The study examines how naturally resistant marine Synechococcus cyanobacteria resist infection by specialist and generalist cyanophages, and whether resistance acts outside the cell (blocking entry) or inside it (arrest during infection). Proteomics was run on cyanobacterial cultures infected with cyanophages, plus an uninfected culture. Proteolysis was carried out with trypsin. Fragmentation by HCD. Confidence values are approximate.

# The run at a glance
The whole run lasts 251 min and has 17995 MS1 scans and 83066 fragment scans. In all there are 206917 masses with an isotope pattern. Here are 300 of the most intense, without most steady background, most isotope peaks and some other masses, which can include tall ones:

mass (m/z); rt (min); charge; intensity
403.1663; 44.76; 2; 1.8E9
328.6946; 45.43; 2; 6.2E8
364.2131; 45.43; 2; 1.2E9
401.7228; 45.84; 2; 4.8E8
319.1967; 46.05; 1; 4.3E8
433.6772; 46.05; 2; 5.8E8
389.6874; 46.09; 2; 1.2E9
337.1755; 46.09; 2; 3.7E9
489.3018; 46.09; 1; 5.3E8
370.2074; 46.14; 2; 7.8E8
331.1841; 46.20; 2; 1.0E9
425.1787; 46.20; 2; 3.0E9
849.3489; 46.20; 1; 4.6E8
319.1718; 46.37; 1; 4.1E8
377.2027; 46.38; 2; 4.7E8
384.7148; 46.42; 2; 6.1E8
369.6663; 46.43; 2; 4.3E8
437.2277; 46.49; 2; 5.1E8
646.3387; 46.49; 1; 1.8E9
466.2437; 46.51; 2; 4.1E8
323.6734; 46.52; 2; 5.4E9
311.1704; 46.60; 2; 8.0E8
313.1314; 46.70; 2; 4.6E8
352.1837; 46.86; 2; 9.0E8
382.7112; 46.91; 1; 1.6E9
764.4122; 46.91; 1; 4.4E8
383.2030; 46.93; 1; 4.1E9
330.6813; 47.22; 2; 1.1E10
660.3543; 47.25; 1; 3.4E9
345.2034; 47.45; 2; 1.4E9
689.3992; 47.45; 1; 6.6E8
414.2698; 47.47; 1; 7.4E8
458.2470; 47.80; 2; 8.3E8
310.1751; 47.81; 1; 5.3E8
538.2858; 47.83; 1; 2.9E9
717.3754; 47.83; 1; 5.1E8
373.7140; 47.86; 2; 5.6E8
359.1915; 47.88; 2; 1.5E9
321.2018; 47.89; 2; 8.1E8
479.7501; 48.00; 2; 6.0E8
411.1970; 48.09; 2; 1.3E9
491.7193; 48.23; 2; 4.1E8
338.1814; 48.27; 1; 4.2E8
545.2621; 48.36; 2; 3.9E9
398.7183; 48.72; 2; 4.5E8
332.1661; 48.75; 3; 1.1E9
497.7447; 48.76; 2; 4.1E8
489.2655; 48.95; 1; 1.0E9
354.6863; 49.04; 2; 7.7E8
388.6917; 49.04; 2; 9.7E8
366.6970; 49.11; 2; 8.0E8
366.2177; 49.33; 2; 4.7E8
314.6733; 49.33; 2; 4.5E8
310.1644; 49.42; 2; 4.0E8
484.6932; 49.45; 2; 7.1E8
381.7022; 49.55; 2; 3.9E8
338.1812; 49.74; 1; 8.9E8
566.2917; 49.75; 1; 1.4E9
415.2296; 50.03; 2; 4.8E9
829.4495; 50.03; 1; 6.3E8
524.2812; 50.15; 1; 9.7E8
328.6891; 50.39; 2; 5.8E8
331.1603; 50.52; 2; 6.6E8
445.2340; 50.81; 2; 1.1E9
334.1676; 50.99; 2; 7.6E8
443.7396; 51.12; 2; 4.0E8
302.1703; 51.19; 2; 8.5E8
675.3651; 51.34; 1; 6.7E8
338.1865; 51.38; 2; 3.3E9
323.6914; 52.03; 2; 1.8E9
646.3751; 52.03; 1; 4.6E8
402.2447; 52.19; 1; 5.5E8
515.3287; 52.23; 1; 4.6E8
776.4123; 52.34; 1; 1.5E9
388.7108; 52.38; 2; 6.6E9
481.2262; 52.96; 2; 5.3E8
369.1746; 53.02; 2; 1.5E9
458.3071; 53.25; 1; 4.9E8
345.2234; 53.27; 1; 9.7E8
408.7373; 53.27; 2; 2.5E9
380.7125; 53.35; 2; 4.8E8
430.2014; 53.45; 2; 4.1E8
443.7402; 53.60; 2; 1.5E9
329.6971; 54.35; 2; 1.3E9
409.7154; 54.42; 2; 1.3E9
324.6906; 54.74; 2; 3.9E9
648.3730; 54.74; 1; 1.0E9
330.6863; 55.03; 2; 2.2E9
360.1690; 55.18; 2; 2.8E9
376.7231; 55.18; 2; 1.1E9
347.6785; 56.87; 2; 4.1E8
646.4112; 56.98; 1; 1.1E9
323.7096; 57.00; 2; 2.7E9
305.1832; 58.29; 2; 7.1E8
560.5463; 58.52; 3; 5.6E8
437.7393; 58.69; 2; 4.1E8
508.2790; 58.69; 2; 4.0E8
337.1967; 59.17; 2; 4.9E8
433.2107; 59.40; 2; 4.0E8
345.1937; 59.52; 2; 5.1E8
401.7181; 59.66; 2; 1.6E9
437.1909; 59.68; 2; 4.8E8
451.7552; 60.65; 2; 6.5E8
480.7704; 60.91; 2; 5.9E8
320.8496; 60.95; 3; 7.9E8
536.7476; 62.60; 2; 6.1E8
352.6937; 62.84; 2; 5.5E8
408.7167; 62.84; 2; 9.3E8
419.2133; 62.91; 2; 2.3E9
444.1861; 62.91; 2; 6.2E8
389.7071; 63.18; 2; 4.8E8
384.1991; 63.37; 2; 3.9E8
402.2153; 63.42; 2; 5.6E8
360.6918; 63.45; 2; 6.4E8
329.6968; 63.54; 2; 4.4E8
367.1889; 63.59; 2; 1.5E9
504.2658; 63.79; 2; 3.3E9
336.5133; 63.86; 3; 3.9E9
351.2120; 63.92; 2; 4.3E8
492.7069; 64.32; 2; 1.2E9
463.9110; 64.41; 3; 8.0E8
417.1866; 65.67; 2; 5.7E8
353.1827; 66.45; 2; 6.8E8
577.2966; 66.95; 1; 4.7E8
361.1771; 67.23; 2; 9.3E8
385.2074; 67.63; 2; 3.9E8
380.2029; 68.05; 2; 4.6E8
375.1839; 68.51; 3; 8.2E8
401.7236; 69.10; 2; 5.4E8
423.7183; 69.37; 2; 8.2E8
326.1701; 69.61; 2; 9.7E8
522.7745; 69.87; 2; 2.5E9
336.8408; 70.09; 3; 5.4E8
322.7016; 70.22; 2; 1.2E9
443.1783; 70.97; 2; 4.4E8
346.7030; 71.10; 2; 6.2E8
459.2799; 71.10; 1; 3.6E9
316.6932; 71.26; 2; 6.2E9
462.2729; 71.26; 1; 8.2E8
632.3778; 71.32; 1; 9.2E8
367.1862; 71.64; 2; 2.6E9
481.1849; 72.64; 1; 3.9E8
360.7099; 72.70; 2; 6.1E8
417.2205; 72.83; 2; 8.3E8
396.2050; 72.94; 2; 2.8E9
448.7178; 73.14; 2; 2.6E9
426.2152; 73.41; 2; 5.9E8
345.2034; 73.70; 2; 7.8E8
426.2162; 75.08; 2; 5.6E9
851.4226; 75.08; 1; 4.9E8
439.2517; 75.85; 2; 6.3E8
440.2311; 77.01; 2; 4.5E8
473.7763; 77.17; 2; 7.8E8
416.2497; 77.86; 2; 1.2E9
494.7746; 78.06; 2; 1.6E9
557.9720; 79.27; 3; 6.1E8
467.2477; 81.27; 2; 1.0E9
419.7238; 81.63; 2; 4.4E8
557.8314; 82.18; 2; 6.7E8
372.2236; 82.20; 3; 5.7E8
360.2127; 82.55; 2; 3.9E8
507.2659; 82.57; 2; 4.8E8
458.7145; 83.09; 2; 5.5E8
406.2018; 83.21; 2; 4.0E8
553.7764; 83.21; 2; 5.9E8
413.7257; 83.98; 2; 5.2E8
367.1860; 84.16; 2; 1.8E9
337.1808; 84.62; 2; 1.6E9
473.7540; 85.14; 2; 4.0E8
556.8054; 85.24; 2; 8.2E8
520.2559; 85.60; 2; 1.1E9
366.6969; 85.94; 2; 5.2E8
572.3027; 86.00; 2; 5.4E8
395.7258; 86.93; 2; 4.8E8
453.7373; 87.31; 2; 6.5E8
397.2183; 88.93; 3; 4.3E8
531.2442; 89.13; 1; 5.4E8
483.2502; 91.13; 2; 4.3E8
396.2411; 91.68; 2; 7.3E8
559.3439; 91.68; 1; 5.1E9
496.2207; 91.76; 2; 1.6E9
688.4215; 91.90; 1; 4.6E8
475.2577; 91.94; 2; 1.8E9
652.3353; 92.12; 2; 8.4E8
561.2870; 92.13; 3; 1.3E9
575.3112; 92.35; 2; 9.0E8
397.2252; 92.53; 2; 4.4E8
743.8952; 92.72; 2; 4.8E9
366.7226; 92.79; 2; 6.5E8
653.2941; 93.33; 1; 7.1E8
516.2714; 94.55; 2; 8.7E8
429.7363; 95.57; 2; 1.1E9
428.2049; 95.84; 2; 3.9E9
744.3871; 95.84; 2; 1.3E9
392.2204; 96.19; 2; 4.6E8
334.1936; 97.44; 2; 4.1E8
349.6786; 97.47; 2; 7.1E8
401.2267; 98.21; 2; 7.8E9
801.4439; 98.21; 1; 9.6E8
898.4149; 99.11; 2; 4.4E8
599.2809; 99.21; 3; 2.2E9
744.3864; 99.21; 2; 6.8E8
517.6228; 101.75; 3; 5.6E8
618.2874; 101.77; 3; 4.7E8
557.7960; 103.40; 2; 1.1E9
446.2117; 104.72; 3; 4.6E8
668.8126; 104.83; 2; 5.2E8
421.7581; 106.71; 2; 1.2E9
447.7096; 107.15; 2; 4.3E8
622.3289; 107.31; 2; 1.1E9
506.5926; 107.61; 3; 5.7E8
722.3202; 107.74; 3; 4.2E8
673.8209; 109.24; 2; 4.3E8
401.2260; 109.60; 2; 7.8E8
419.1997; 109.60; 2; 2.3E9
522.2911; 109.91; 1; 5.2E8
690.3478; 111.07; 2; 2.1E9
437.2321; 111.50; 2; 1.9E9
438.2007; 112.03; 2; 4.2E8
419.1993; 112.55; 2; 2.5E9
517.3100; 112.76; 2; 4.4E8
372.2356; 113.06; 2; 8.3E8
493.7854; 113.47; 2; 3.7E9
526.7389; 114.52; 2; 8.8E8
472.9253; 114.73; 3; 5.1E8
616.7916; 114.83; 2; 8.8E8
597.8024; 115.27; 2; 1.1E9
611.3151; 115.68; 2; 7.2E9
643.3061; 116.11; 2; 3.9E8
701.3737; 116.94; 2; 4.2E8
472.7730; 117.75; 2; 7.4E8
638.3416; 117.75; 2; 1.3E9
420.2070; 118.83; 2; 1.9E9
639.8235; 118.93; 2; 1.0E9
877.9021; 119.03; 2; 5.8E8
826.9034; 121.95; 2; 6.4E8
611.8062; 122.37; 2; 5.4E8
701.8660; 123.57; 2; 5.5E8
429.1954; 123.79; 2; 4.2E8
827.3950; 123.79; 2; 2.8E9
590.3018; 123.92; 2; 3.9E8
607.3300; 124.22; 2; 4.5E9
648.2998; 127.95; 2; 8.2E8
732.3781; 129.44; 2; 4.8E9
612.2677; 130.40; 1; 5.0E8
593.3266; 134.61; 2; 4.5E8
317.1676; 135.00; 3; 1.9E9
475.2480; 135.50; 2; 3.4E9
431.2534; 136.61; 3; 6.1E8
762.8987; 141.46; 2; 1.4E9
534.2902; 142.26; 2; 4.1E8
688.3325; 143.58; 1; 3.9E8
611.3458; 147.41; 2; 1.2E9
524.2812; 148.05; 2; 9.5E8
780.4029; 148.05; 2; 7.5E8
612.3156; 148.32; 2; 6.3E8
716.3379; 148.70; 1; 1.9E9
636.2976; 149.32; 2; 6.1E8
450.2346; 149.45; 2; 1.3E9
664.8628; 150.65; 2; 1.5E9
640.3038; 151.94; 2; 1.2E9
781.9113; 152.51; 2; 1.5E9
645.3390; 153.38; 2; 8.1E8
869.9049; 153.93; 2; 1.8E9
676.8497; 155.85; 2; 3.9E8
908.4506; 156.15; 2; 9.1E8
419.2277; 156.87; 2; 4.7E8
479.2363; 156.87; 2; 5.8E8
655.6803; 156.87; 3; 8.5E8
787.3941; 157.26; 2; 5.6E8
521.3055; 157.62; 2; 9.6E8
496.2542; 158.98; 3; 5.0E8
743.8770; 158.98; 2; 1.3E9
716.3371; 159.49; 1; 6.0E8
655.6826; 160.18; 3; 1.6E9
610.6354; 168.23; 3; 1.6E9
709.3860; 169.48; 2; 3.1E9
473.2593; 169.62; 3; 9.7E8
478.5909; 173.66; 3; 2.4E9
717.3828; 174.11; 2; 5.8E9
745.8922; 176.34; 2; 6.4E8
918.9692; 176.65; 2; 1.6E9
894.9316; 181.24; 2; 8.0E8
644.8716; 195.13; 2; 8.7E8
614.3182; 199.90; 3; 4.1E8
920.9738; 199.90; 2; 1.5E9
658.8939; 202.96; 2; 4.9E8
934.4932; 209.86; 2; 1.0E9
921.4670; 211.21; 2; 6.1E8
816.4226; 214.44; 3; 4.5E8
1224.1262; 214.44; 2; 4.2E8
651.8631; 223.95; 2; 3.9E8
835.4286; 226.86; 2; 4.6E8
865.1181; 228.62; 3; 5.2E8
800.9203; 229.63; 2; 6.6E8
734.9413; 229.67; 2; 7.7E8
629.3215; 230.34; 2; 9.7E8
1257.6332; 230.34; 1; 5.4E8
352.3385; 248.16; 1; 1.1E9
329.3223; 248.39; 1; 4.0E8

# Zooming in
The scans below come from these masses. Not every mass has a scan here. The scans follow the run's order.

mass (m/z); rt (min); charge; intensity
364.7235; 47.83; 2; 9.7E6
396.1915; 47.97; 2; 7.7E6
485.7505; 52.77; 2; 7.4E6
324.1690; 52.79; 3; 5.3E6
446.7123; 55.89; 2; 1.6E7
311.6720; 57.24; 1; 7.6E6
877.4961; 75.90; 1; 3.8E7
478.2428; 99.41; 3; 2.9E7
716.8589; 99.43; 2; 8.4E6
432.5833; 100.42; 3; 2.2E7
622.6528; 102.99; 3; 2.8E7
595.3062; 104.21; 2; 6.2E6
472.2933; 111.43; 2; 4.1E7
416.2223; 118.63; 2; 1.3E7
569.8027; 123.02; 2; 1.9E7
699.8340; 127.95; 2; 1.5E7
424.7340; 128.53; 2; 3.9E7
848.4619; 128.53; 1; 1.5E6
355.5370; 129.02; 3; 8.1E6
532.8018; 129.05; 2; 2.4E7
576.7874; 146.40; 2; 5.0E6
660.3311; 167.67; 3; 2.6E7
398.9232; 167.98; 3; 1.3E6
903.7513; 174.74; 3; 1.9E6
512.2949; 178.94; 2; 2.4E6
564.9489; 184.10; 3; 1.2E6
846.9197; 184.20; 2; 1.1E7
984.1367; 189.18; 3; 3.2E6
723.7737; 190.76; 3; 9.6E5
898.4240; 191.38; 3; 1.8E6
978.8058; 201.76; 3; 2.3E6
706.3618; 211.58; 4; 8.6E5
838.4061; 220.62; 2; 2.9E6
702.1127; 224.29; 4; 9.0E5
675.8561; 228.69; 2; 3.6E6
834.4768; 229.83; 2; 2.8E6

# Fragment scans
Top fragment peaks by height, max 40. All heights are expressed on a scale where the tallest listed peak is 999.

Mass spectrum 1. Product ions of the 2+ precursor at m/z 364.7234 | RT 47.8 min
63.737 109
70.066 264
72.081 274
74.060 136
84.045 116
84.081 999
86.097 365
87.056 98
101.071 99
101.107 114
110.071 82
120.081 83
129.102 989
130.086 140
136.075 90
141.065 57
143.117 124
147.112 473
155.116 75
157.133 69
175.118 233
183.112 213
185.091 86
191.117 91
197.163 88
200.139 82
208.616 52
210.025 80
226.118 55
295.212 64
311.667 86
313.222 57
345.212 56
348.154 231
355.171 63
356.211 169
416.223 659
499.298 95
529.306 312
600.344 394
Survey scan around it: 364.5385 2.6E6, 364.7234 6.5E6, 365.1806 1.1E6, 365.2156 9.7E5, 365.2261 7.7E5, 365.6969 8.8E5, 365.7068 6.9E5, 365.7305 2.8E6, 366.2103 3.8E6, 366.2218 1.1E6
Fragment matches:
y1	175.12
y4	416.22
y4 2+	208.62
y5	529.31
y6	600.34
b2	200.14
b3	313.22
b2-NH3	183.11
b3-H2O	295.21
a1	101.11
prec-NH3 2+	356.21
imm(P)	70.07
imm(K-NH3)	84.08
imm(L/I)	86.10
Assignment: KALPSGR
Match probability: 0.95
Close rivals: none found

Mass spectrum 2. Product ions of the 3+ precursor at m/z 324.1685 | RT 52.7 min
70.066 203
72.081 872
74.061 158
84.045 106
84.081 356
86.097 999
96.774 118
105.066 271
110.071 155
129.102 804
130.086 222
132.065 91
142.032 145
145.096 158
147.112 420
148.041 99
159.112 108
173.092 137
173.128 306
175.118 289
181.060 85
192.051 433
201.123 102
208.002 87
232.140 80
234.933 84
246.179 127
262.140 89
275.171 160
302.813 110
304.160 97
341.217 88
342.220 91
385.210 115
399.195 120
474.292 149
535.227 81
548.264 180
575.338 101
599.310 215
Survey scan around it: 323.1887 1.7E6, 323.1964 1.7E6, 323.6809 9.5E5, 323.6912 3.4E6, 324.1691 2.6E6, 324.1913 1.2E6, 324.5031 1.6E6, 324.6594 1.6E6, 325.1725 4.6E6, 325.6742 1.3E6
Fragment matches:
y1	147.11
y1 2+	74.06
y2	262.14
y3	399.20
y5	599.31
y1-H2O	129.10
y1-NH3	130.09
imm(V)	72.08
imm(Q-NH3)	84.05
imm(K-NH3)	84.08
imm(L/I)	86.10
imm(H)	110.07
Assignment: SQGVSIHDK
Match probability: 0.95
Close rivals: none found

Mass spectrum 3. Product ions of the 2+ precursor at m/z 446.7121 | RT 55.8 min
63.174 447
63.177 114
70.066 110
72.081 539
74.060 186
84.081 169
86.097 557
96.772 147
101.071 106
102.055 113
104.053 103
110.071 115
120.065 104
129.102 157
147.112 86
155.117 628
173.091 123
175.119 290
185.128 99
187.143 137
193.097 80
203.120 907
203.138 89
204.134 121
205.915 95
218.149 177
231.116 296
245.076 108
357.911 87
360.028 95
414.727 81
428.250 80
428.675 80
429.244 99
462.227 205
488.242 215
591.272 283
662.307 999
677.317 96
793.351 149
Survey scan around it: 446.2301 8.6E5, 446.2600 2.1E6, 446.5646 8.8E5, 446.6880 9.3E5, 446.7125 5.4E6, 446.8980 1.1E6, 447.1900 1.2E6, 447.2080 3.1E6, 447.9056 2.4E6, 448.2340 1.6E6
Fragment matches:
y1	175.12
y4	462.23
y5	591.27
y6	662.31
y7	793.35
b2	231.12
a2	203.12
internal AT	173.09
imm(V)	72.08
imm(T)	74.06
imm(E)	102.06
imm(M)	104.05
Assignment: VMAEATDR
Match probability: 0.90
Close rivals: none found

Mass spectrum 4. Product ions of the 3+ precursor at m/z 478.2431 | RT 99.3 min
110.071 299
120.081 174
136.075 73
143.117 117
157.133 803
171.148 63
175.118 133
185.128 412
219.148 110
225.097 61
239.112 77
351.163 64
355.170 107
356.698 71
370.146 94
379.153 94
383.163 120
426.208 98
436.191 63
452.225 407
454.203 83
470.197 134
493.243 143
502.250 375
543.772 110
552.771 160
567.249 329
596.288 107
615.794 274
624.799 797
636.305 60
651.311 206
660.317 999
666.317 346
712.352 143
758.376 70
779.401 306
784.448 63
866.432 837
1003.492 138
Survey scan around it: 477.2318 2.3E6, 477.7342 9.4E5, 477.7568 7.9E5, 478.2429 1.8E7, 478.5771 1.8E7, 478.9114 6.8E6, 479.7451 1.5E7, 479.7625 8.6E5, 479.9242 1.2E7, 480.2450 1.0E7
Fragment matches:
y1	175.12
y3	452.23
y4	567.25
y5	666.32
y6	779.40
y7	866.43
y8	1003.49
y8 2+	502.25
y9 2+	552.77
y10 2+	596.29
y11 2+	624.80
y12 2+	660.32
b2	185.13
y8-H2O 2+	493.24
y9-H2O 2+	543.77
y11-H2O 2+	615.79
y12-H2O 2+	651.31
b7-H2O	636.31
a2	157.13
internal HS	225.10
internal TH	239.11
internal GSTH	383.16
imm(H)	110.07
imm(Y)	136.08
Assignment: LAGSTHSLVDYNR
Match probability: 0.99
Close rivals: none found

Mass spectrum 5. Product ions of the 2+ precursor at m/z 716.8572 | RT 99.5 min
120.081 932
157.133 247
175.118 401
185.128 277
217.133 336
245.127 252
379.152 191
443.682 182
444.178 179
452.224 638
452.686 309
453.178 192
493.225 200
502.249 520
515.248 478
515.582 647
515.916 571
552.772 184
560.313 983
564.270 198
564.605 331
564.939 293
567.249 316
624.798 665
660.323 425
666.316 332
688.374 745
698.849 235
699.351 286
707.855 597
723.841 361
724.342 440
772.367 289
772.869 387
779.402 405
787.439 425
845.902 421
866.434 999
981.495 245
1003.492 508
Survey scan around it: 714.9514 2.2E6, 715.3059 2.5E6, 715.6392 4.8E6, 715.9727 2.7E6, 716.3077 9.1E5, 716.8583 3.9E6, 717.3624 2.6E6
Same neutral mass as scan 4, in a different charge state and at about the same time. The peaks in common include that scan's y5, y6, y7, y8, y8 2+, y9 2+, y11 2+ and y12 2+.
Fragment matches:
y1	175.12
y3	452.22
y4	567.25
y5	666.32
y6	779.40
y7	866.43
y8	1003.49
y8 2+	502.25
y9 2+	552.77
y11 2+	624.80
y12 2+	660.32
b2	185.13
b10	981.50
a2	157.13
prec-H2O 2+	707.86
Assignment: LAGSTHSLVDYNR
Match probability: 0.90
Close rivals: none found

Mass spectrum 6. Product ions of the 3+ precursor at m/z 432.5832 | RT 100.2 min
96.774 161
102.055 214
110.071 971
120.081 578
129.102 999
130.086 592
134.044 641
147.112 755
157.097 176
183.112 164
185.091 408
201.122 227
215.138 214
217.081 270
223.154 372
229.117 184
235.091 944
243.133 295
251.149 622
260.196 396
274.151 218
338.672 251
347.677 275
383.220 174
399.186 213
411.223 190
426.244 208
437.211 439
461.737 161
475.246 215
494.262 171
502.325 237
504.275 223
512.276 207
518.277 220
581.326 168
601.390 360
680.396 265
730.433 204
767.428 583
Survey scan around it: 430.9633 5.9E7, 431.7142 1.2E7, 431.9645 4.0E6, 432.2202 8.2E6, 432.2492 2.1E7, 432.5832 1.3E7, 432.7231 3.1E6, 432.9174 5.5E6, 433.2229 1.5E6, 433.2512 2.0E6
Fragment matches:
y1	147.11
y2	260.20
y4	502.33
y5	601.39
y6	730.43
b2	251.15
b4	437.21
b6 2+	347.68
b8 2+	461.74
b9 2+	518.28
y1-H2O	129.10
y1-NH3	130.09
b5-H2O 2+	274.15
b6-H2O 2+	338.67
a2	223.15
prec-H2O 3+	426.24
internal EV-CO	201.12
internal EI-CO	215.14
internal EV	229.12
internal EI	243.13
imm(E)	102.06
imm(H)	110.07
Assignment: HLADKEVEILK picked at isotope +1
Match probability: 0.99
Close rivals: none found

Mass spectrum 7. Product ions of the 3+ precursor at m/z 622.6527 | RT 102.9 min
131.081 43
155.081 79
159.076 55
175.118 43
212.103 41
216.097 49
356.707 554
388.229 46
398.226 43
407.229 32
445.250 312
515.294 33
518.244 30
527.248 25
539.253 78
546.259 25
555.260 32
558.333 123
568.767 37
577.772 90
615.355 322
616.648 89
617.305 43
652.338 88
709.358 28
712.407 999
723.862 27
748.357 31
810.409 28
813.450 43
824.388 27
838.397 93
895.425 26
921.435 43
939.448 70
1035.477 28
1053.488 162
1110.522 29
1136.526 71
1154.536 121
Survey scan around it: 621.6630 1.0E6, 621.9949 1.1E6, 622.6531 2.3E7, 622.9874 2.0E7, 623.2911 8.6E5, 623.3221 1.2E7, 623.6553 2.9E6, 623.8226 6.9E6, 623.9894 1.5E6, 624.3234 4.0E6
Fragment matches: none made
Assignment: no peptide assigned

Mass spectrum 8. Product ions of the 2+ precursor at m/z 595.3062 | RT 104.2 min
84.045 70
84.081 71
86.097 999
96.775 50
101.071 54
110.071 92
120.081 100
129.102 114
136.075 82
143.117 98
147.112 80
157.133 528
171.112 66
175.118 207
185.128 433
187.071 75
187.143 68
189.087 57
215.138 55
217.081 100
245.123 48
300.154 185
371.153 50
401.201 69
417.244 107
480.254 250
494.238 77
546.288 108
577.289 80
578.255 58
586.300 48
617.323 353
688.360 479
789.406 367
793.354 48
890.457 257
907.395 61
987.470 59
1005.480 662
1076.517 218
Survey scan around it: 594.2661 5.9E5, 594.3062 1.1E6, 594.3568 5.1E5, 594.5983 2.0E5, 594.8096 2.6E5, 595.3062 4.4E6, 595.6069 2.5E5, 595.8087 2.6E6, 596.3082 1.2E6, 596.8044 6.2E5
Fragment matches:
y1	175.12
y3	417.24
y4	546.29
y5	617.32
y6	688.36
y7	789.41
y8	890.46
y9	1005.48
y10	1076.52
b2	185.13
b3	300.15
b4	401.20
y9-H2O	987.47
y9-H2O 2+	494.24
a2	157.13
prec-H2O 2+	586.30
internal AD	187.07
internal DT-CO	189.09
internal DT	217.08
imm(E-H2O)	84.05
imm(L/I)	86.10
Assignment: LADTTAAELER
Match probability: 0.99
Close rivals: none found

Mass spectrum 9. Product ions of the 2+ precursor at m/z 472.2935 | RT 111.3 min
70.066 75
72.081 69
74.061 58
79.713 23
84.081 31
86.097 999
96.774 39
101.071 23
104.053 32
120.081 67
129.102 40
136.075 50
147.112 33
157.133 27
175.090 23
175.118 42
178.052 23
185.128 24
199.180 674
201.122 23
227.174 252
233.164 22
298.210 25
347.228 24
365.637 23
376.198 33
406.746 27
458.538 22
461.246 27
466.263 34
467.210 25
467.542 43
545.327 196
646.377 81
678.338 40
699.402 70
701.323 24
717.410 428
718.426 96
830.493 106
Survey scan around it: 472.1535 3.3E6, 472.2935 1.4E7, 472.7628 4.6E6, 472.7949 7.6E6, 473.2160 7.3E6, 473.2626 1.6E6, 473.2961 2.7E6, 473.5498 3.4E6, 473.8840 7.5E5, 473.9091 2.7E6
Fragment matches:
y1	147.11
y3	347.23
y5	545.33
y6	646.38
y7	717.41
y8	830.49
b2	227.17
b3	298.21
y1-H2O	129.10
y7-H2O	699.40
y8-H2O 2+	406.75
a2	199.18
internal LA-CO	157.13
internal LA	185.13
internal LS	201.12
imm(P)	70.07
imm(T)	74.06
imm(K-NH3)	84.08
imm(L/I)	86.10
Assignment: ILATPTLSK
Match probability: 0.99
Close rivals: none found

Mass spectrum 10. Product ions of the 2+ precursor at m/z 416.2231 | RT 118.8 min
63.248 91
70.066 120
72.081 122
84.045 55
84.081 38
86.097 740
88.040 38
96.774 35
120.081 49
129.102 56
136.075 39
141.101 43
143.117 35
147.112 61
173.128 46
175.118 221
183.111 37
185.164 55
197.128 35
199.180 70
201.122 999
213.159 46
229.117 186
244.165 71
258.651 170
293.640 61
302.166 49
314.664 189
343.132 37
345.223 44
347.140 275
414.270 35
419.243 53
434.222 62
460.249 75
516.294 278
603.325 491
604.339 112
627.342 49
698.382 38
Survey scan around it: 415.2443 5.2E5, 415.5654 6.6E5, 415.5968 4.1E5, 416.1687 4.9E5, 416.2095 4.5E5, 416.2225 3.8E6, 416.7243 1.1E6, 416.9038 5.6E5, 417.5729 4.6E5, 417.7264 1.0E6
Fragment matches:
y1	175.12
y3	419.24
y4	516.29
y4 2+	258.65
y5	603.33
y5 2+	302.17
b2	229.12
a1	88.04
a2	201.12
imm(P)	70.07
imm(L/I)	86.10
Assignment: DISPMLR
Match probability: 0.50
Close rivals: none found

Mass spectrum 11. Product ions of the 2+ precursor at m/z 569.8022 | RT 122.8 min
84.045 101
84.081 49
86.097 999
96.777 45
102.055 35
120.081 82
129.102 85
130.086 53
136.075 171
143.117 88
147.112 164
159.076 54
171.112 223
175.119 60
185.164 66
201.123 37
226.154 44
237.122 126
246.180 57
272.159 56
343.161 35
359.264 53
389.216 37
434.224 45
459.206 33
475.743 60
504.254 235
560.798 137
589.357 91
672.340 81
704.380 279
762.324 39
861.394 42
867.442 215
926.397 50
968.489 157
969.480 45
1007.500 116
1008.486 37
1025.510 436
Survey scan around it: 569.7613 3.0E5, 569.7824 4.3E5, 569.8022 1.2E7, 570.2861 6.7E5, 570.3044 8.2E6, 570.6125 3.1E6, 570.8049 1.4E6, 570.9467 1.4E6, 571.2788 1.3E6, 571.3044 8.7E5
Fragment matches:
y1	147.11
y2	246.18
y3	359.26
y5	589.36
y6	704.38
y7	867.44
y7 2+	434.22
y8	968.49
y9	1025.51
b2	171.11
b3	272.16
y1-H2O	129.10
y1-NH3	130.09
y8-H2O 2+	475.74
y9-H2O	1007.50
y9-NH3	1008.49
y9-H2O 2+	504.25
b7-H2O	762.32
a2	143.12
prec-H2O 2+	560.80
internal GT	159.08
internal DTEL	459.21
imm(E-H2O)	84.05
imm(K-NH3)	84.08
imm(L/I)	86.10
imm(E)	102.06
imm(Y)	136.08
Assignment: IGTYDTELVK
Match probability: 0.99
Close rivals: none found

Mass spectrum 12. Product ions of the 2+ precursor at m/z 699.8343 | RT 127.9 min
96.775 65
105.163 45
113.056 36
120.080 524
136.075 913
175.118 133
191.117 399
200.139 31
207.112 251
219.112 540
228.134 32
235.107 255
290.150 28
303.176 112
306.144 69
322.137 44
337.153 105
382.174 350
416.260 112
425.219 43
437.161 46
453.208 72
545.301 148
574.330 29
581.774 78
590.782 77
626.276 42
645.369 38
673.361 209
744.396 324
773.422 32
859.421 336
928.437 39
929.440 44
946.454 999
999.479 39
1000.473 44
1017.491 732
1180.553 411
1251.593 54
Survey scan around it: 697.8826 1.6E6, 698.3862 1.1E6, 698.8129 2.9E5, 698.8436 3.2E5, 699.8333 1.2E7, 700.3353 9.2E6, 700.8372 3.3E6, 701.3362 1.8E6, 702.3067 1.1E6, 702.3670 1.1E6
Fragment matches:
y1	175.12
y2	303.18
y3	416.26
y4	545.30
y5	673.36
y6	744.40
y7	859.42
y8	946.45
y9	1017.49
y10	1180.55
y10 2+	590.78
y11	1251.59
b2	219.11
b3	382.17
b4	453.21
y8-H2O	928.44
y9-H2O	999.48
y9-NH3	1000.47
y10-H2O 2+	581.77
a2	191.12
a4	425.22
internal AY-CO	207.11
internal AY	235.11
internal AYA	306.14
internal YAS	322.14
internal YASD	437.16
imm(F)	120.08
imm(Y)	136.08
y8-H2O M+1	929.44
Assignment: FAYASDAQELQR
Match probability: 0.99
Close rivals: none found

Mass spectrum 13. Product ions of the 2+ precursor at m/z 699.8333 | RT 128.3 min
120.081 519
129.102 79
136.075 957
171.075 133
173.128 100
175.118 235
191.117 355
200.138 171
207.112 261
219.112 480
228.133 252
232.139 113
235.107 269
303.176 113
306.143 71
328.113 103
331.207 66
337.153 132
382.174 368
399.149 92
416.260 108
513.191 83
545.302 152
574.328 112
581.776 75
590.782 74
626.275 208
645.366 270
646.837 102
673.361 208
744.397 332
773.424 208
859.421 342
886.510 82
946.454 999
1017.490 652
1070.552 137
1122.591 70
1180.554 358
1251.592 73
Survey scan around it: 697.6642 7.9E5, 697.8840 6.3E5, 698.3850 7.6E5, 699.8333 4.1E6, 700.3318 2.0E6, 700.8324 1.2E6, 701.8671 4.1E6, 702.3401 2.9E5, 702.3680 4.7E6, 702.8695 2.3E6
The same precursor as scan 12 and at about the same time. Shared peaks include scan 12's y5, y6, y7, y8, y9, y10, y10 2+ and y11.
Fragment matches:
y1	175.12
y2	303.18
y3	416.26
y4	545.30
y5	673.36
y6	744.40
y7	859.42
y8	946.45
y9	1017.49
y10	1180.55
y10 2+	590.78
y11	1251.59
b2	219.11
b3	382.17
y10-H2O 2+	581.78
a2	191.12
internal AY-CO	207.11
internal AY	235.11
internal AYA	306.14
imm(F)	120.08
imm(Y)	136.08
Assignment: FAYASDAQELQR
Match probability: 0.99
Close rivals: none found

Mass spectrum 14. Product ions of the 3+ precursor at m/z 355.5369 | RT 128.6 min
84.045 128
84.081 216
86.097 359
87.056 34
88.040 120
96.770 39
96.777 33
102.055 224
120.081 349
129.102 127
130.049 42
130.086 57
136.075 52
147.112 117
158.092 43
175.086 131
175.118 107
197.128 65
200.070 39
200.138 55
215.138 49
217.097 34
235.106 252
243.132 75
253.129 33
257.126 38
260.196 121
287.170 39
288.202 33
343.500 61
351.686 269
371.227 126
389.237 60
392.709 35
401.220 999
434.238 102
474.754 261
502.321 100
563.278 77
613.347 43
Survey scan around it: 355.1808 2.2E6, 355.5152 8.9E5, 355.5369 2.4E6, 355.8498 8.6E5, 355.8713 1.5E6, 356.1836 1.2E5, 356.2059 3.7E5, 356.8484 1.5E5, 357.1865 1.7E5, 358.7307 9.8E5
Fragment matches:
y1	147.11
y2	260.20
y3	389.24
y4	502.32
b2	200.14
b3	287.17
b4	434.24
b5	563.28
y1-H2O	129.10
y1-NH3	130.09
y3-H2O	371.23
y5-H2O	613.35
imm(E-H2O)	84.05
imm(K-NH3)	84.08
imm(L/I)	86.10
imm(E)	102.06
imm(F)	120.08
Assignment: KASFEIELK
Match probability: 0.99
Close rivals: none found

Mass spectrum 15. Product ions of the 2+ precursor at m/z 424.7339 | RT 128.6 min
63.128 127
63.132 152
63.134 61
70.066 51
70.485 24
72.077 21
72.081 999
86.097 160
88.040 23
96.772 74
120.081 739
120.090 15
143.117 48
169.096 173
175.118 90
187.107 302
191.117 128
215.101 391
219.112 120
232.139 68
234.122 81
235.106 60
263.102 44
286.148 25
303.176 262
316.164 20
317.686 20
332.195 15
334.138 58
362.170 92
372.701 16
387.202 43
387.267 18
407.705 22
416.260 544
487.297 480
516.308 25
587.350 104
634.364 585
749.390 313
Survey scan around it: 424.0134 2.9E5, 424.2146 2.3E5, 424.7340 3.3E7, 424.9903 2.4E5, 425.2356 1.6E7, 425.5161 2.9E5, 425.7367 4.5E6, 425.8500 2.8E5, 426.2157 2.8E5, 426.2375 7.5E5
Fragment matches:
y1	175.12
y2	232.14
y3	303.18
y4	416.26
y5	487.30
y6	634.36
y6 2+	317.69
y7	749.39
b2	215.10
b3	362.17
y3-NH3	286.15
a2	187.11
internal FA-CO	191.12
internal FA	219.11
internal DF-CO	235.11
internal DF	263.10
internal FAL	332.20
internal DFA	334.14
imm(V)	72.08
imm(L/I)	86.10
imm(D)	88.04
imm(F)	120.08
Assignment: VDFALAGR
Match probability: 0.99
Close rivals: none found

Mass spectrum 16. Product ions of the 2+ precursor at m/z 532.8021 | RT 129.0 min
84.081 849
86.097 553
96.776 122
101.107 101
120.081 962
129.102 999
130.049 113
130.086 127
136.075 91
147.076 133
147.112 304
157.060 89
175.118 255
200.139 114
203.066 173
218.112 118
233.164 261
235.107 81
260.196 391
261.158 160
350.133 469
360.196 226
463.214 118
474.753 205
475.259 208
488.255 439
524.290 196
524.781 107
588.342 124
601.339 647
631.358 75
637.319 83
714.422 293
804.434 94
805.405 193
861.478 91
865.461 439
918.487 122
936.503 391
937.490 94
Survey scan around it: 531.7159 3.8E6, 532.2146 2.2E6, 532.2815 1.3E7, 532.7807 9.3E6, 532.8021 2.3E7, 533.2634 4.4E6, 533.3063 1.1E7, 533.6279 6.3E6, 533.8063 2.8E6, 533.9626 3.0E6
Same neutral mass as scan 14, in a different charge state and at about the same time. Shared peaks include that scan's b2, y1 and y2.
Fragment matches:
y1	147.11
y2	260.20
y5	631.36
y7	865.46
y8	936.50
b2	200.14
b7	805.41
b8	918.49
y1-H2O	129.10
y1-NH3	130.09
a1	101.11
prec-NH3 2+	524.29
imm(K-NH3)	84.08
imm(L/I)	86.10
imm(F)	120.08
Assignment: KASFEIELK
Match probability: 0.99
Close rivals: none found
Looks chimeric with: SDFLLQGQR [z=2] - y1 175.12, b2 203.07, b3 350.13, y3 360.20, b4 463.21, y4 488.26, y5 601.34, y6 714.42

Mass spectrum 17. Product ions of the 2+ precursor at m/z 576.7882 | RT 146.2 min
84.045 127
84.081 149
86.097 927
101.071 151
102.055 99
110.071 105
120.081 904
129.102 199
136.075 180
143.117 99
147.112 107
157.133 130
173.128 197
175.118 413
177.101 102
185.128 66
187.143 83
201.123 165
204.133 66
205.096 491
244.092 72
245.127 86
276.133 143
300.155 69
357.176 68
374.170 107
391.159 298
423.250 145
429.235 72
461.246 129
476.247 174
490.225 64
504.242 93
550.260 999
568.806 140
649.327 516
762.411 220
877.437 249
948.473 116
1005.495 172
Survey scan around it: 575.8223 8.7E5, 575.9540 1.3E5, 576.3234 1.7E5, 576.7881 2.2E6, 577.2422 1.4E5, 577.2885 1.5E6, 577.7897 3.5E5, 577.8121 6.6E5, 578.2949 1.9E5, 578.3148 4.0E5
Fragment matches:
y1	175.12
y4	550.26
y5	649.33
y6	762.41
y7	877.44
y8	948.47
y9	1005.50
b2	205.10
b3	276.13
b4	391.16
b5	504.24
a2	177.10
a5	476.25
internal GAD	244.09
internal ADI	300.16
internal GADI	357.18
imm(L/I)	86.10
imm(F)	120.08
imm(Y)	136.08
Assignment: FGADIVPYDR
Match probability: 0.99
Close rivals: none found

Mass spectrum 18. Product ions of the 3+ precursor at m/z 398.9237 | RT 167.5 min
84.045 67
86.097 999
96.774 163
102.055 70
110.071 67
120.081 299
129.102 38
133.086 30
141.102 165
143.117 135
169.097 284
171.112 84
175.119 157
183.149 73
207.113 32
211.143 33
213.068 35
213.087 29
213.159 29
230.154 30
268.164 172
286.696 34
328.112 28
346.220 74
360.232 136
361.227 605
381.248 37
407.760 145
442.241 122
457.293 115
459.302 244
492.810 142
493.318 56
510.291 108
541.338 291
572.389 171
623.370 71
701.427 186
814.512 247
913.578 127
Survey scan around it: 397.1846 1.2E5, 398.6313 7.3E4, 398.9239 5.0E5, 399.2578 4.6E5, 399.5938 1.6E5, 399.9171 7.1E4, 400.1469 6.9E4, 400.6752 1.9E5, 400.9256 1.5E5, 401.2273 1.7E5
Fragment matches:
y1	175.12
y5	572.39
y5 2+	286.70
y7	814.51
y7 2+	407.76
y8	913.58
y8 2+	457.29
y10 2+	541.34
y10 3+	361.23
b4	381.25
b5	510.29
b6	623.37
internal AP-CO	141.10
internal LG-CO	143.12
internal AP	169.10
internal LG	171.11
internal LV	213.16
internal APV	268.16
imm(E-H2O)	84.05
imm(L/I)	86.10
imm(E)	102.06
Assignment: IAPVELGLVKR
Match probability: 0.35
Close rivals: IAVPELGLVKR, 0.30; IAVPELLGVKR, 0.10
The order of two neighbouring residues is in doubt.

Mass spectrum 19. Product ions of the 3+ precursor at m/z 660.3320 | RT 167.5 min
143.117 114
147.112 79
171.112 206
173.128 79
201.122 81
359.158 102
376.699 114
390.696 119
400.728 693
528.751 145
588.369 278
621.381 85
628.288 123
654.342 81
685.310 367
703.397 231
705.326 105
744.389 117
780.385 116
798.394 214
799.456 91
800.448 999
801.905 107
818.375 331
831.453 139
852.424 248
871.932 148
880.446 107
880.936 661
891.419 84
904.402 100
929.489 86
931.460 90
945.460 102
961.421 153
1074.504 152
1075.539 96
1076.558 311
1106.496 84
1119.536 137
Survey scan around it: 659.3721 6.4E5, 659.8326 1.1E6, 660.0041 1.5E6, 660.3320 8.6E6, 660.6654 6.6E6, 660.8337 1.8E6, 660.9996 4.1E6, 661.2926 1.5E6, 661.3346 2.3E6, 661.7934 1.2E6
Fragment matches: none made
Assignment: unknown

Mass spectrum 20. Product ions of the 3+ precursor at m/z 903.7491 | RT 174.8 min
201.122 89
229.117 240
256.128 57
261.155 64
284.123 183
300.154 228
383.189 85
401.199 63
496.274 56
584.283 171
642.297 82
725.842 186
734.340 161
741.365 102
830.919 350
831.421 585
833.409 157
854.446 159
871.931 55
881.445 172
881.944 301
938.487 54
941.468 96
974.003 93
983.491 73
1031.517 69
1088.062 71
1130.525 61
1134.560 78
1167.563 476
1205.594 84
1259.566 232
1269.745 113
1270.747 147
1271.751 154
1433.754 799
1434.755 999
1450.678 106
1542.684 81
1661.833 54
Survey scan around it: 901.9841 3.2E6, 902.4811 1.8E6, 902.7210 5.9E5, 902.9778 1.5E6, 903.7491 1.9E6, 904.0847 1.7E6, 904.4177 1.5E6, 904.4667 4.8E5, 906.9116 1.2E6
Fragment matches:
y2	261.16
y8	941.47
y10	1167.56
y10 2+	584.28
y13	1450.68
y13 2+	725.84
b6	642.30
b7	741.37
b8	854.45
b9	983.49
b10	1130.53
b11	1259.57
b14	1542.68
internal EPG	284.12
Assignment: GQYGHVVIEM[+15.9949]EPGEPESGFEFINK
Match probability: 0.90
Close rivals: none found

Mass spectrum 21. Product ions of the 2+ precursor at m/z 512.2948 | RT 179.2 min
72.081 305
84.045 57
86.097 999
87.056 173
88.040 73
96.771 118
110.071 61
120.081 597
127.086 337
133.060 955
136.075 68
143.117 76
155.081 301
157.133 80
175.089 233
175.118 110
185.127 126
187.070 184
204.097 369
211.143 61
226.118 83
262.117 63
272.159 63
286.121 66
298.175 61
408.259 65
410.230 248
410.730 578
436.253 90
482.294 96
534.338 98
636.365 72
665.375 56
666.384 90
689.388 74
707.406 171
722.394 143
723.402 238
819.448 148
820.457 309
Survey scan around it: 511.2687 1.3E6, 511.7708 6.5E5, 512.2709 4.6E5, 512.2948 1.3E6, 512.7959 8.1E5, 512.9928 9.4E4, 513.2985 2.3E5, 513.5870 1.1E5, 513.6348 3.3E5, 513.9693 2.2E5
Fragment matches:
y1	133.06
y2	204.10
b2	155.08
b3	226.12
b5	436.25
b7	636.37
b8	707.41
y2-NH3	187.07
a2	127.09
a5	408.26
internal LA-CO	157.13
internal LA	185.13
internal PL	211.14
internal SLA	272.16
internal PLS	298.18
internal PLSLA	482.29
imm(L/I)	86.10
imm(N)	87.06
Assignment: GPAPLSLALAN
Match probability: 0.99
Close rivals: none found

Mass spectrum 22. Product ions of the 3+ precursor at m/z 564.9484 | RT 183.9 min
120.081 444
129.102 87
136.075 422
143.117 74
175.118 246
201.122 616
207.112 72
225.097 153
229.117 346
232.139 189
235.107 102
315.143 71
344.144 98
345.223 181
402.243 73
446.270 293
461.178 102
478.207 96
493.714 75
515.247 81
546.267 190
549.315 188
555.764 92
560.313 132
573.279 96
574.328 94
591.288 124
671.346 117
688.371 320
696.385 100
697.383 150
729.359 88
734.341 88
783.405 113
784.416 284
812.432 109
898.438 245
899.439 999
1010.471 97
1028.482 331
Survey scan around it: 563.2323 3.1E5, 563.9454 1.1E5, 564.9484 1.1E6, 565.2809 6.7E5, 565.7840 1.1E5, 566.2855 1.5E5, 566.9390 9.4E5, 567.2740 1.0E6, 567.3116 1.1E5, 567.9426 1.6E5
Fragment matches:
y1	175.12
y2	232.14
y3	345.22
y4	446.27
y5	574.33
y6	688.37
b2	315.14
b3	478.21
b4	591.29
y6-NH3	671.35
b3-NH3	461.18
b4-H2O	573.28
imm(Y)	136.08
Assignment: QWYLVDAENQTLGR
Match probability: 0.99
Close rivals: none found

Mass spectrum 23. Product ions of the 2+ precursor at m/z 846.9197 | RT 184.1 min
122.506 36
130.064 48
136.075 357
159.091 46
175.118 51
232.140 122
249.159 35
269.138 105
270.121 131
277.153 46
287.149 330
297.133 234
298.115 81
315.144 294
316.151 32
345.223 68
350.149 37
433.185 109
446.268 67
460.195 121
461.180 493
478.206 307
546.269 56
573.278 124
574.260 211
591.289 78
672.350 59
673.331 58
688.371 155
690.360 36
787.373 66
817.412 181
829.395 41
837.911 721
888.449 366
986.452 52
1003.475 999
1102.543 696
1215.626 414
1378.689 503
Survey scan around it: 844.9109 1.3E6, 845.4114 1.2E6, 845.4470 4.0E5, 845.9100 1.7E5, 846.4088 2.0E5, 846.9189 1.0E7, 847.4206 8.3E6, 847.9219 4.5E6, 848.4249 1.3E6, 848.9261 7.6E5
Same neutral mass as scan 22, at another charge and at about the same time. Recurring here: scan 22's b2, b3, b4, y1, y2, y3, y4 and y6.
Fragment matches:
y1	175.12
y2	232.14
y3	345.22
y4	446.27
y6	688.37
y7	817.41
y8	888.45
y9	1003.48
y10	1102.54
y11	1215.63
y12	1378.69
b2	315.14
b3	478.21
b4	591.29
b5	690.36
y9-NH3	986.45
b2-H2O	297.13
b2-NH3	298.12
b3-H2O	460.20
b3-NH3	461.18
b4-H2O	573.28
b4-NH3	574.26
b5-H2O	672.35
b5-NH3	673.33
b6-H2O	787.37
a2	287.15
prec-H2O 2+	837.91
internal YL-CO	249.16
internal YL	277.15
internal WY	350.15
imm(Y)	136.08
imm(W)	159.09
Assignment: QWYLVDAENQTLGR
Match probability: 0.99
Close rivals: none found

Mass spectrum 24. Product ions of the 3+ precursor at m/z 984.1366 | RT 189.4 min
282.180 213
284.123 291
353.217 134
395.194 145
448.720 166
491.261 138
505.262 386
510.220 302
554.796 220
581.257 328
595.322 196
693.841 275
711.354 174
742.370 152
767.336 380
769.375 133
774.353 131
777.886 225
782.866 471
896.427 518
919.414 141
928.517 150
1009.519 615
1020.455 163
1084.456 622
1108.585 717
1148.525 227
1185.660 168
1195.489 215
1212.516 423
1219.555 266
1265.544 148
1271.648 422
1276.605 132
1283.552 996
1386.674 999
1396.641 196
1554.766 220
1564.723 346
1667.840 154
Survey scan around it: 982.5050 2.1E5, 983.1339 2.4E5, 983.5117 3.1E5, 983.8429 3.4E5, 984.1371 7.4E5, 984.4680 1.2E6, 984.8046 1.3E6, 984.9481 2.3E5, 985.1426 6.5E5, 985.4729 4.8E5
Fragment matches:
y3	395.19
y4	510.22
y5	581.26
y6	767.34
y9	1084.46
y10	1212.52
y11	1283.55
y12	1396.64
y14	1564.72
y14 2+	782.87
b7	711.35
b9	896.43
b9 2+	448.72
b10	1009.52
b10 2+	505.26
b11	1108.59
b11 2+	554.80
b12	1271.65
b13	1386.67
b13 2+	693.84
b14 2+	742.37
b15	1554.77
b15 2+	777.89
b16	1667.84
y8-CH4SO	919.41
y9-CH4SO	1020.46
y10-NH3	1195.49
y11-CH4SO	1219.56
y11-H2O	1265.54
y14-NH3 2+	774.35
b15-NH3 2+	769.38
internal PAI	282.18
internal DPA	284.12
internal PAIA	353.22
Assignment: ALGGHFQGQLVYDPAIAQTSEWADM[+15.9949]TK
Match probability: 0.99
Close rivals: none found

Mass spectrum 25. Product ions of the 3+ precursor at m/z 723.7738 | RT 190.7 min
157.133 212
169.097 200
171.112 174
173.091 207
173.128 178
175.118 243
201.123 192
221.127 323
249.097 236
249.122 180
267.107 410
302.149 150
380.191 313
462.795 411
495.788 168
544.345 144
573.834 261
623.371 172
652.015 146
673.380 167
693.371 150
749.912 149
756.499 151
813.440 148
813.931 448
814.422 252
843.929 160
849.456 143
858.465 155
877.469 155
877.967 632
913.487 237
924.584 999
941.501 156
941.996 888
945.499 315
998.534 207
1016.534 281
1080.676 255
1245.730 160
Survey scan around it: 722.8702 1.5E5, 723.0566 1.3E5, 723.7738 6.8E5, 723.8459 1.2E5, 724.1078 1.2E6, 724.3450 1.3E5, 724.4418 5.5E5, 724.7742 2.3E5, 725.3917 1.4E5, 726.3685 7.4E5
Fragment matches:
y5	544.35
y7	756.50
y9	924.58
y9 2+	462.80
y11	1080.68
b2	267.11
b3	380.19
b8 2+	495.79
b10 2+	573.83
b11	1245.73
b11 2+	623.37
b2-H2O	249.10
Assignment: EHILLAK[+57.0215]QVGVPALVVALNK
Match probability: 0.35
Close rivals: none found

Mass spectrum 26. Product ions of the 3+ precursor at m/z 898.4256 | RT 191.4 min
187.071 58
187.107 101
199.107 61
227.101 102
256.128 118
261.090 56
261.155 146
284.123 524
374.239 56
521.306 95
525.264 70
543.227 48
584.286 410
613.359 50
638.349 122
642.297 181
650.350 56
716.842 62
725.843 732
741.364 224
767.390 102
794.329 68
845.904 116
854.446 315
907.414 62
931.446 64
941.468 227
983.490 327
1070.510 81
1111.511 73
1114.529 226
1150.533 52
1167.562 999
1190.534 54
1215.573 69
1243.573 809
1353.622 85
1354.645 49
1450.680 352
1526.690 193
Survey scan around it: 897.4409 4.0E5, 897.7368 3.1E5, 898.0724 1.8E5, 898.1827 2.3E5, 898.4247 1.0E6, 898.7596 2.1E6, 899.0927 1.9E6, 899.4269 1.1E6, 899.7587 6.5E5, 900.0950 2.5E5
Against scan 20, the neutral mass is about 15.97 Da lighter. Recurring here: scan 20's b8, b9, y2, y8, y10, y10 2+, y13 and y13 2+. Shifted by that mass: scan 20's b10 to 1114.53, b11 to 1243.57, b14 to 1526.69.
Fragment matches:
y2	261.16
y3	374.24
y4	521.31
y5	650.35
y8	941.47
y9	1070.51
y10	1167.56
y10 2+	584.29
y12	1353.62
y13	1450.68
y13 2+	725.84
b5	543.23
b6	642.30
b7	741.36
b8	854.45
b9	983.49
b10	1114.53
b11	1243.57
b14	1526.69
y10-NH3	1150.53
y13-H2O 2+	716.84
a11	1215.57
internal GE	187.07
internal EP-CO	199.11
internal EP	227.10
internal EM	261.09
internal EPG	284.12
Assignment: GQYGHVVIEMEPGEPESGFEFINK
Match probability: 0.99
Close rivals: none found

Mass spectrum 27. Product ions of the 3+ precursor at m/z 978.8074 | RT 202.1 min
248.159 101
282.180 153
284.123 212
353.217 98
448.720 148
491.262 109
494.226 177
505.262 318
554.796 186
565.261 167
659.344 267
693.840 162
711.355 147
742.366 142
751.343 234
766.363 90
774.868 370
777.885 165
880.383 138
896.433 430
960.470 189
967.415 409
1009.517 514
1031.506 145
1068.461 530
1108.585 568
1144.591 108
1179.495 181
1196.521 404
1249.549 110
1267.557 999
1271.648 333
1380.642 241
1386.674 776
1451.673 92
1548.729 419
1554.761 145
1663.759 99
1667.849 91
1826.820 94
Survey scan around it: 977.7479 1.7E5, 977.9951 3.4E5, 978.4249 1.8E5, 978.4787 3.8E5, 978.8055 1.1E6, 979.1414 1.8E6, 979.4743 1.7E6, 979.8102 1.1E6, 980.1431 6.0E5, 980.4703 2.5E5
Relative to scan 24, the neutral mass is about 15.99 Da lighter. Shared peaks include that scan's b11 2+, b12, b13, b13 2+, b14 2+, b15, b15 2+ and b16. Moved by the same mass: that scan's y4 to 494.23, y5 to 565.26, y6 to 751.34, y9 to 1068.46, y10 to 1196.52.
Fragment matches:
y2	248.16
y4	494.23
y5	565.26
y6	751.34
y7	880.38
y8	967.42
y9	1068.46
y10	1196.52
y11	1267.56
y12	1380.64
y13	1451.67
y14	1548.73
y14 2+	774.87
y15	1663.76
y16	1826.82
b7	711.36
b9	896.43
b9 2+	448.72
b10	1009.52
b10 2+	505.26
b11	1108.59
b11 2+	554.80
b12	1271.65
b13	1386.67
b13 2+	693.84
b14 2+	742.37
b15	1554.76
b15 2+	777.89
b16	1667.85
y10-NH3	1179.50
y11-H2O	1249.55
y14-NH3 2+	766.36
internal PAI	282.18
internal DPA	284.12
internal PAIA	353.22
Assignment: ALGGHFQGQLVYDPAIAQTSEWADMTK
Match probability: 0.99
Close rivals: none found

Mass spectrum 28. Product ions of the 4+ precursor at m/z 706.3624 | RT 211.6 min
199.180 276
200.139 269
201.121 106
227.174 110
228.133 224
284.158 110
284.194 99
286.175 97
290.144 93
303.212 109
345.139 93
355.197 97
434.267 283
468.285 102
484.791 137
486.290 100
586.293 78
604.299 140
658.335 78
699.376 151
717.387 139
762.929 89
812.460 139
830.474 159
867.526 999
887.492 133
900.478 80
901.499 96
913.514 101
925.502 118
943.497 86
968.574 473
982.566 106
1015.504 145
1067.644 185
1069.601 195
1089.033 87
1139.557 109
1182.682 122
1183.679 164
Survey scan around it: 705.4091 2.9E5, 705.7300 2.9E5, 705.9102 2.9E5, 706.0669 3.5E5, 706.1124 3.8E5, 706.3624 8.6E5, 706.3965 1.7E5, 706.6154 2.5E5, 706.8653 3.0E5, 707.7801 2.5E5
Fragment matches:
y2	303.21
y5	604.30
y6	717.39
y8	887.49
y17 2+	900.48
y19 2+	1015.50
y20 2+	1089.03
y21 2+	1139.56
b2	227.17
b3	284.19
y5-H2O	586.29
y6-H2O	699.38
y9-H2O	982.57
a2	199.18
Assignment: IIGIM[+15.9949]TFDDGGEVDDKVIAVLADDKR picked at isotope +1
Match probability: 0.70
Close rivals: IIGIM[+15.9949]TFDDGGEVDDKVIAVIADDKR picked at isotope +1, 0.20
These differ only by I and L, which have the same mass.

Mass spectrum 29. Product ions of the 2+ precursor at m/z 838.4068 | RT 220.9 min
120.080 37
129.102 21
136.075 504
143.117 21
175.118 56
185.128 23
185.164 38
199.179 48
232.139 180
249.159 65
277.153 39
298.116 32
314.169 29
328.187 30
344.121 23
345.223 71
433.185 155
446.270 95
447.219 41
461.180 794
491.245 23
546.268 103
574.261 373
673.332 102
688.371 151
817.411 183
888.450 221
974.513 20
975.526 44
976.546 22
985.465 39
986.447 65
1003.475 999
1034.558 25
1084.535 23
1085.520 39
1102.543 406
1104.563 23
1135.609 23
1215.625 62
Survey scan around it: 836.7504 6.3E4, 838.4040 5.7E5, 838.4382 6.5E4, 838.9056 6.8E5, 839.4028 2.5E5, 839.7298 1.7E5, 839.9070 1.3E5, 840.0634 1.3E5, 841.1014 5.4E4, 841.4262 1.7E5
Against scan 22, the neutral mass is about 17.02 Da lighter. Shared peaks include scan 22's y1, y2, y3, y4 and y6. Shifted by that mass: that scan's b2 to 298.12, b3 to 461.18, b4 to 574.26.
Fragment matches:
y1	175.12
y2	232.14
y3	345.22
y4	446.27
y6	688.37
y7	817.41
y8	888.45
y9	1003.48
y10	1102.54
y11	1215.63
b2	298.12
b3	461.18
b4	574.26
b5	673.33
y9-H2O	985.47
y9-NH3	986.45
y10-H2O	1084.54
y10-NH3	1085.52
a3	433.19
a4	546.27
internal YL-CO	249.16
internal YL	277.15
internal LVD	328.19
internal YLVD	491.25
imm(Y)	136.08
Assignment: [-17.0265]-QWYLVDAENQTLGR
Match probability: 0.99
Close rivals: none found

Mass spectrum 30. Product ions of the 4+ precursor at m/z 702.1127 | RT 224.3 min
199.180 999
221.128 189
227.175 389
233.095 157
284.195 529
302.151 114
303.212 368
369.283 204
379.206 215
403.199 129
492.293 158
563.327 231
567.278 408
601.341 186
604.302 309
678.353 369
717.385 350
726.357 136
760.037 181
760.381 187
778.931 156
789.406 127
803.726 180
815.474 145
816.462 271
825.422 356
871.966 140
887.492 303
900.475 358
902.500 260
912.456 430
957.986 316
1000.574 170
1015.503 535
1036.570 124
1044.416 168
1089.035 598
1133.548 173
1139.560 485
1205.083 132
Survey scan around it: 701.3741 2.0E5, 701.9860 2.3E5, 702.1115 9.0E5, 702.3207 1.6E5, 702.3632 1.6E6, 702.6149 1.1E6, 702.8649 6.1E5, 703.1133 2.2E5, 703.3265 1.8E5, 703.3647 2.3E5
Fragment matches:
y2	303.21
y5	604.30
y6	717.39
y7	816.46
y8	887.49
y9	1000.57
y14 2+	778.93
y16 2+	871.97
y17 2+	900.48
y18 2+	957.99
y19 2+	1015.50
y20 2+	1089.04
y20 3+	726.36
y21 2+	1139.56
y21 3+	760.04
y22 2+	1205.08
y22 3+	803.73
b2	227.18
b3	284.20
a2	199.18
internal MT	233.10
internal GIM	302.15
internal GIMT	403.20
Assignment: IIGIMTFDDGGEVDDKVIAVLADDKR
Match probability: 0.70
Close rivals: IIGIMTFDDGGEVDDKVIAVIADDKR, 0.25
These differ only by I and L, which have the same mass.

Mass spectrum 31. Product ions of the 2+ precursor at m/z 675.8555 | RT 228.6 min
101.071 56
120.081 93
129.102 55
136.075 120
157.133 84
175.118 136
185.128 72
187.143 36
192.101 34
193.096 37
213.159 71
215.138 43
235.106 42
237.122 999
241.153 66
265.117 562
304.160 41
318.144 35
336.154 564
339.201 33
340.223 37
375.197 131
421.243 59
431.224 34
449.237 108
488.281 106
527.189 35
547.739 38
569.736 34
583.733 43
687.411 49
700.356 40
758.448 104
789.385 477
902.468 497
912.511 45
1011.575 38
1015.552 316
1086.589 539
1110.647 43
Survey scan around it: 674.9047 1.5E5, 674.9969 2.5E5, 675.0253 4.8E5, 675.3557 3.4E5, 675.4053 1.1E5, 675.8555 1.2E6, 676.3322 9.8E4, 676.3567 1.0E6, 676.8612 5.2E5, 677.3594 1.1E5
Fragment matches:
y1	175.12
y2	304.16
y3	375.20
y4	488.28
y6	789.39
y7	902.47
y8	1015.55
y9	1086.59
b2	265.12
b3	336.15
b4	449.24
b3-H2O	318.14
b4-H2O	431.22
a2	237.12
a4	421.24
internal AL-CO	157.13
internal AL	185.13
internal YA	235.11
imm(Y)	136.08
Assignment: TYALLDWLAER
Match probability: 0.99
Close rivals: none found

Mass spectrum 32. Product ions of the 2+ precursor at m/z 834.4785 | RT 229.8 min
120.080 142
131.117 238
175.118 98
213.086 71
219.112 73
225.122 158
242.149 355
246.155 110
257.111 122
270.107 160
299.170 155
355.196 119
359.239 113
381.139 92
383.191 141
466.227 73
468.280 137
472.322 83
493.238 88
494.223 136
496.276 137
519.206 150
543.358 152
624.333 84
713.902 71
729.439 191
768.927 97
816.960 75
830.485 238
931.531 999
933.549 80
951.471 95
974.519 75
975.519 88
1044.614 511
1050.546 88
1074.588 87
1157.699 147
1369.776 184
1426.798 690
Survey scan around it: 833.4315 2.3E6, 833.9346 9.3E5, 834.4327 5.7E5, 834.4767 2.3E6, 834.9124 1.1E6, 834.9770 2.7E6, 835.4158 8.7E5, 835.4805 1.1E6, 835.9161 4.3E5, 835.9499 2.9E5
Fragment matches:
y1	175.12
y2	246.16
y3	359.24
y4	472.32
y5	543.36
y6	729.44
y7	830.49
y8	931.53
y9	1044.61
y10	1157.70
y12	1369.78
y13	1426.80
y13 2+	713.90
b2	242.15
b3	299.17
b6	624.33
y14-H2O 2+	768.93
b2-NH3	225.12
b5-H2O	493.24
b5-NH3	494.22
internal PD	213.09
internal GPD	270.11
internal GPDL	383.19
Assignment: LQGPDLITTWALLAR
Match probability: 0.99
Close rivals: none found

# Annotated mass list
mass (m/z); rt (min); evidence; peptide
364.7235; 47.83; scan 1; KALPSGR
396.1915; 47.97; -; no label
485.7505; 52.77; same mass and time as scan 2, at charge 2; SQGVSIHDK
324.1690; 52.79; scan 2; SQGVSIHDK
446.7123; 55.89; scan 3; VMAEATDR
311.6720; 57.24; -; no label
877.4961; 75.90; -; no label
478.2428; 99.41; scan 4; LAGSTHSLVDYNR
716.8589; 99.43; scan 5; LAGSTHSLVDYNR
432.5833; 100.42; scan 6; HLADKEVEILK picked at isotope +1
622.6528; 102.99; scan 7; no label
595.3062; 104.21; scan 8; LADTTAAELER
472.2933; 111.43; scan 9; ILATPTLSK
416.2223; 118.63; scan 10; DISPMLR (uncertain)
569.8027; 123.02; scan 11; IGTYDTELVK
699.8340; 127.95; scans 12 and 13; FAYASDAQELQR
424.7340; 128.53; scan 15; VDFALAGR
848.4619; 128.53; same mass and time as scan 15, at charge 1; VDFALAGR
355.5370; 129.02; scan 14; KASFEIELK
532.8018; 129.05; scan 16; KASFEIELK
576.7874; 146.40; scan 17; FGADIVPYDR
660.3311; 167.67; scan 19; no label
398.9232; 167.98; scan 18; IAPVELGLVKR (only a guess)
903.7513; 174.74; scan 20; GQYGHVVIEM[+15.9949]EPGEPESGFEFINK
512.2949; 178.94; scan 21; GPAPLSLALAN
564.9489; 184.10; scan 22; QWYLVDAENQTLGR
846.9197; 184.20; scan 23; QWYLVDAENQTLGR
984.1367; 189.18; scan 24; ALGGHFQGQLVYDPAIAQTSEWADM[+15.9949]TK
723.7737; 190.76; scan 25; EHILLAK[+57.0215]QVGVPALVVALNK (only a guess)
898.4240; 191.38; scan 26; GQYGHVVIEMEPGEPESGFEFINK
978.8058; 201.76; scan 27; ALGGHFQGQLVYDPAIAQTSEWADMTK
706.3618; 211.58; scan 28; IIGIM[+15.9949]TFDDGGEVDDKVIAVLADDKR picked at isotope +1 (I or L uncertain)
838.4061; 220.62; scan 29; [-17.0265]-QWYLVDAENQTLGR
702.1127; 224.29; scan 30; IIGIMTFDDGGEVDDKVIAVLADDKR (I or L uncertain)
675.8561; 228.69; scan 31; TYALLDWLAER
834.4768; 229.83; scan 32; LQGPDLITTWALLAR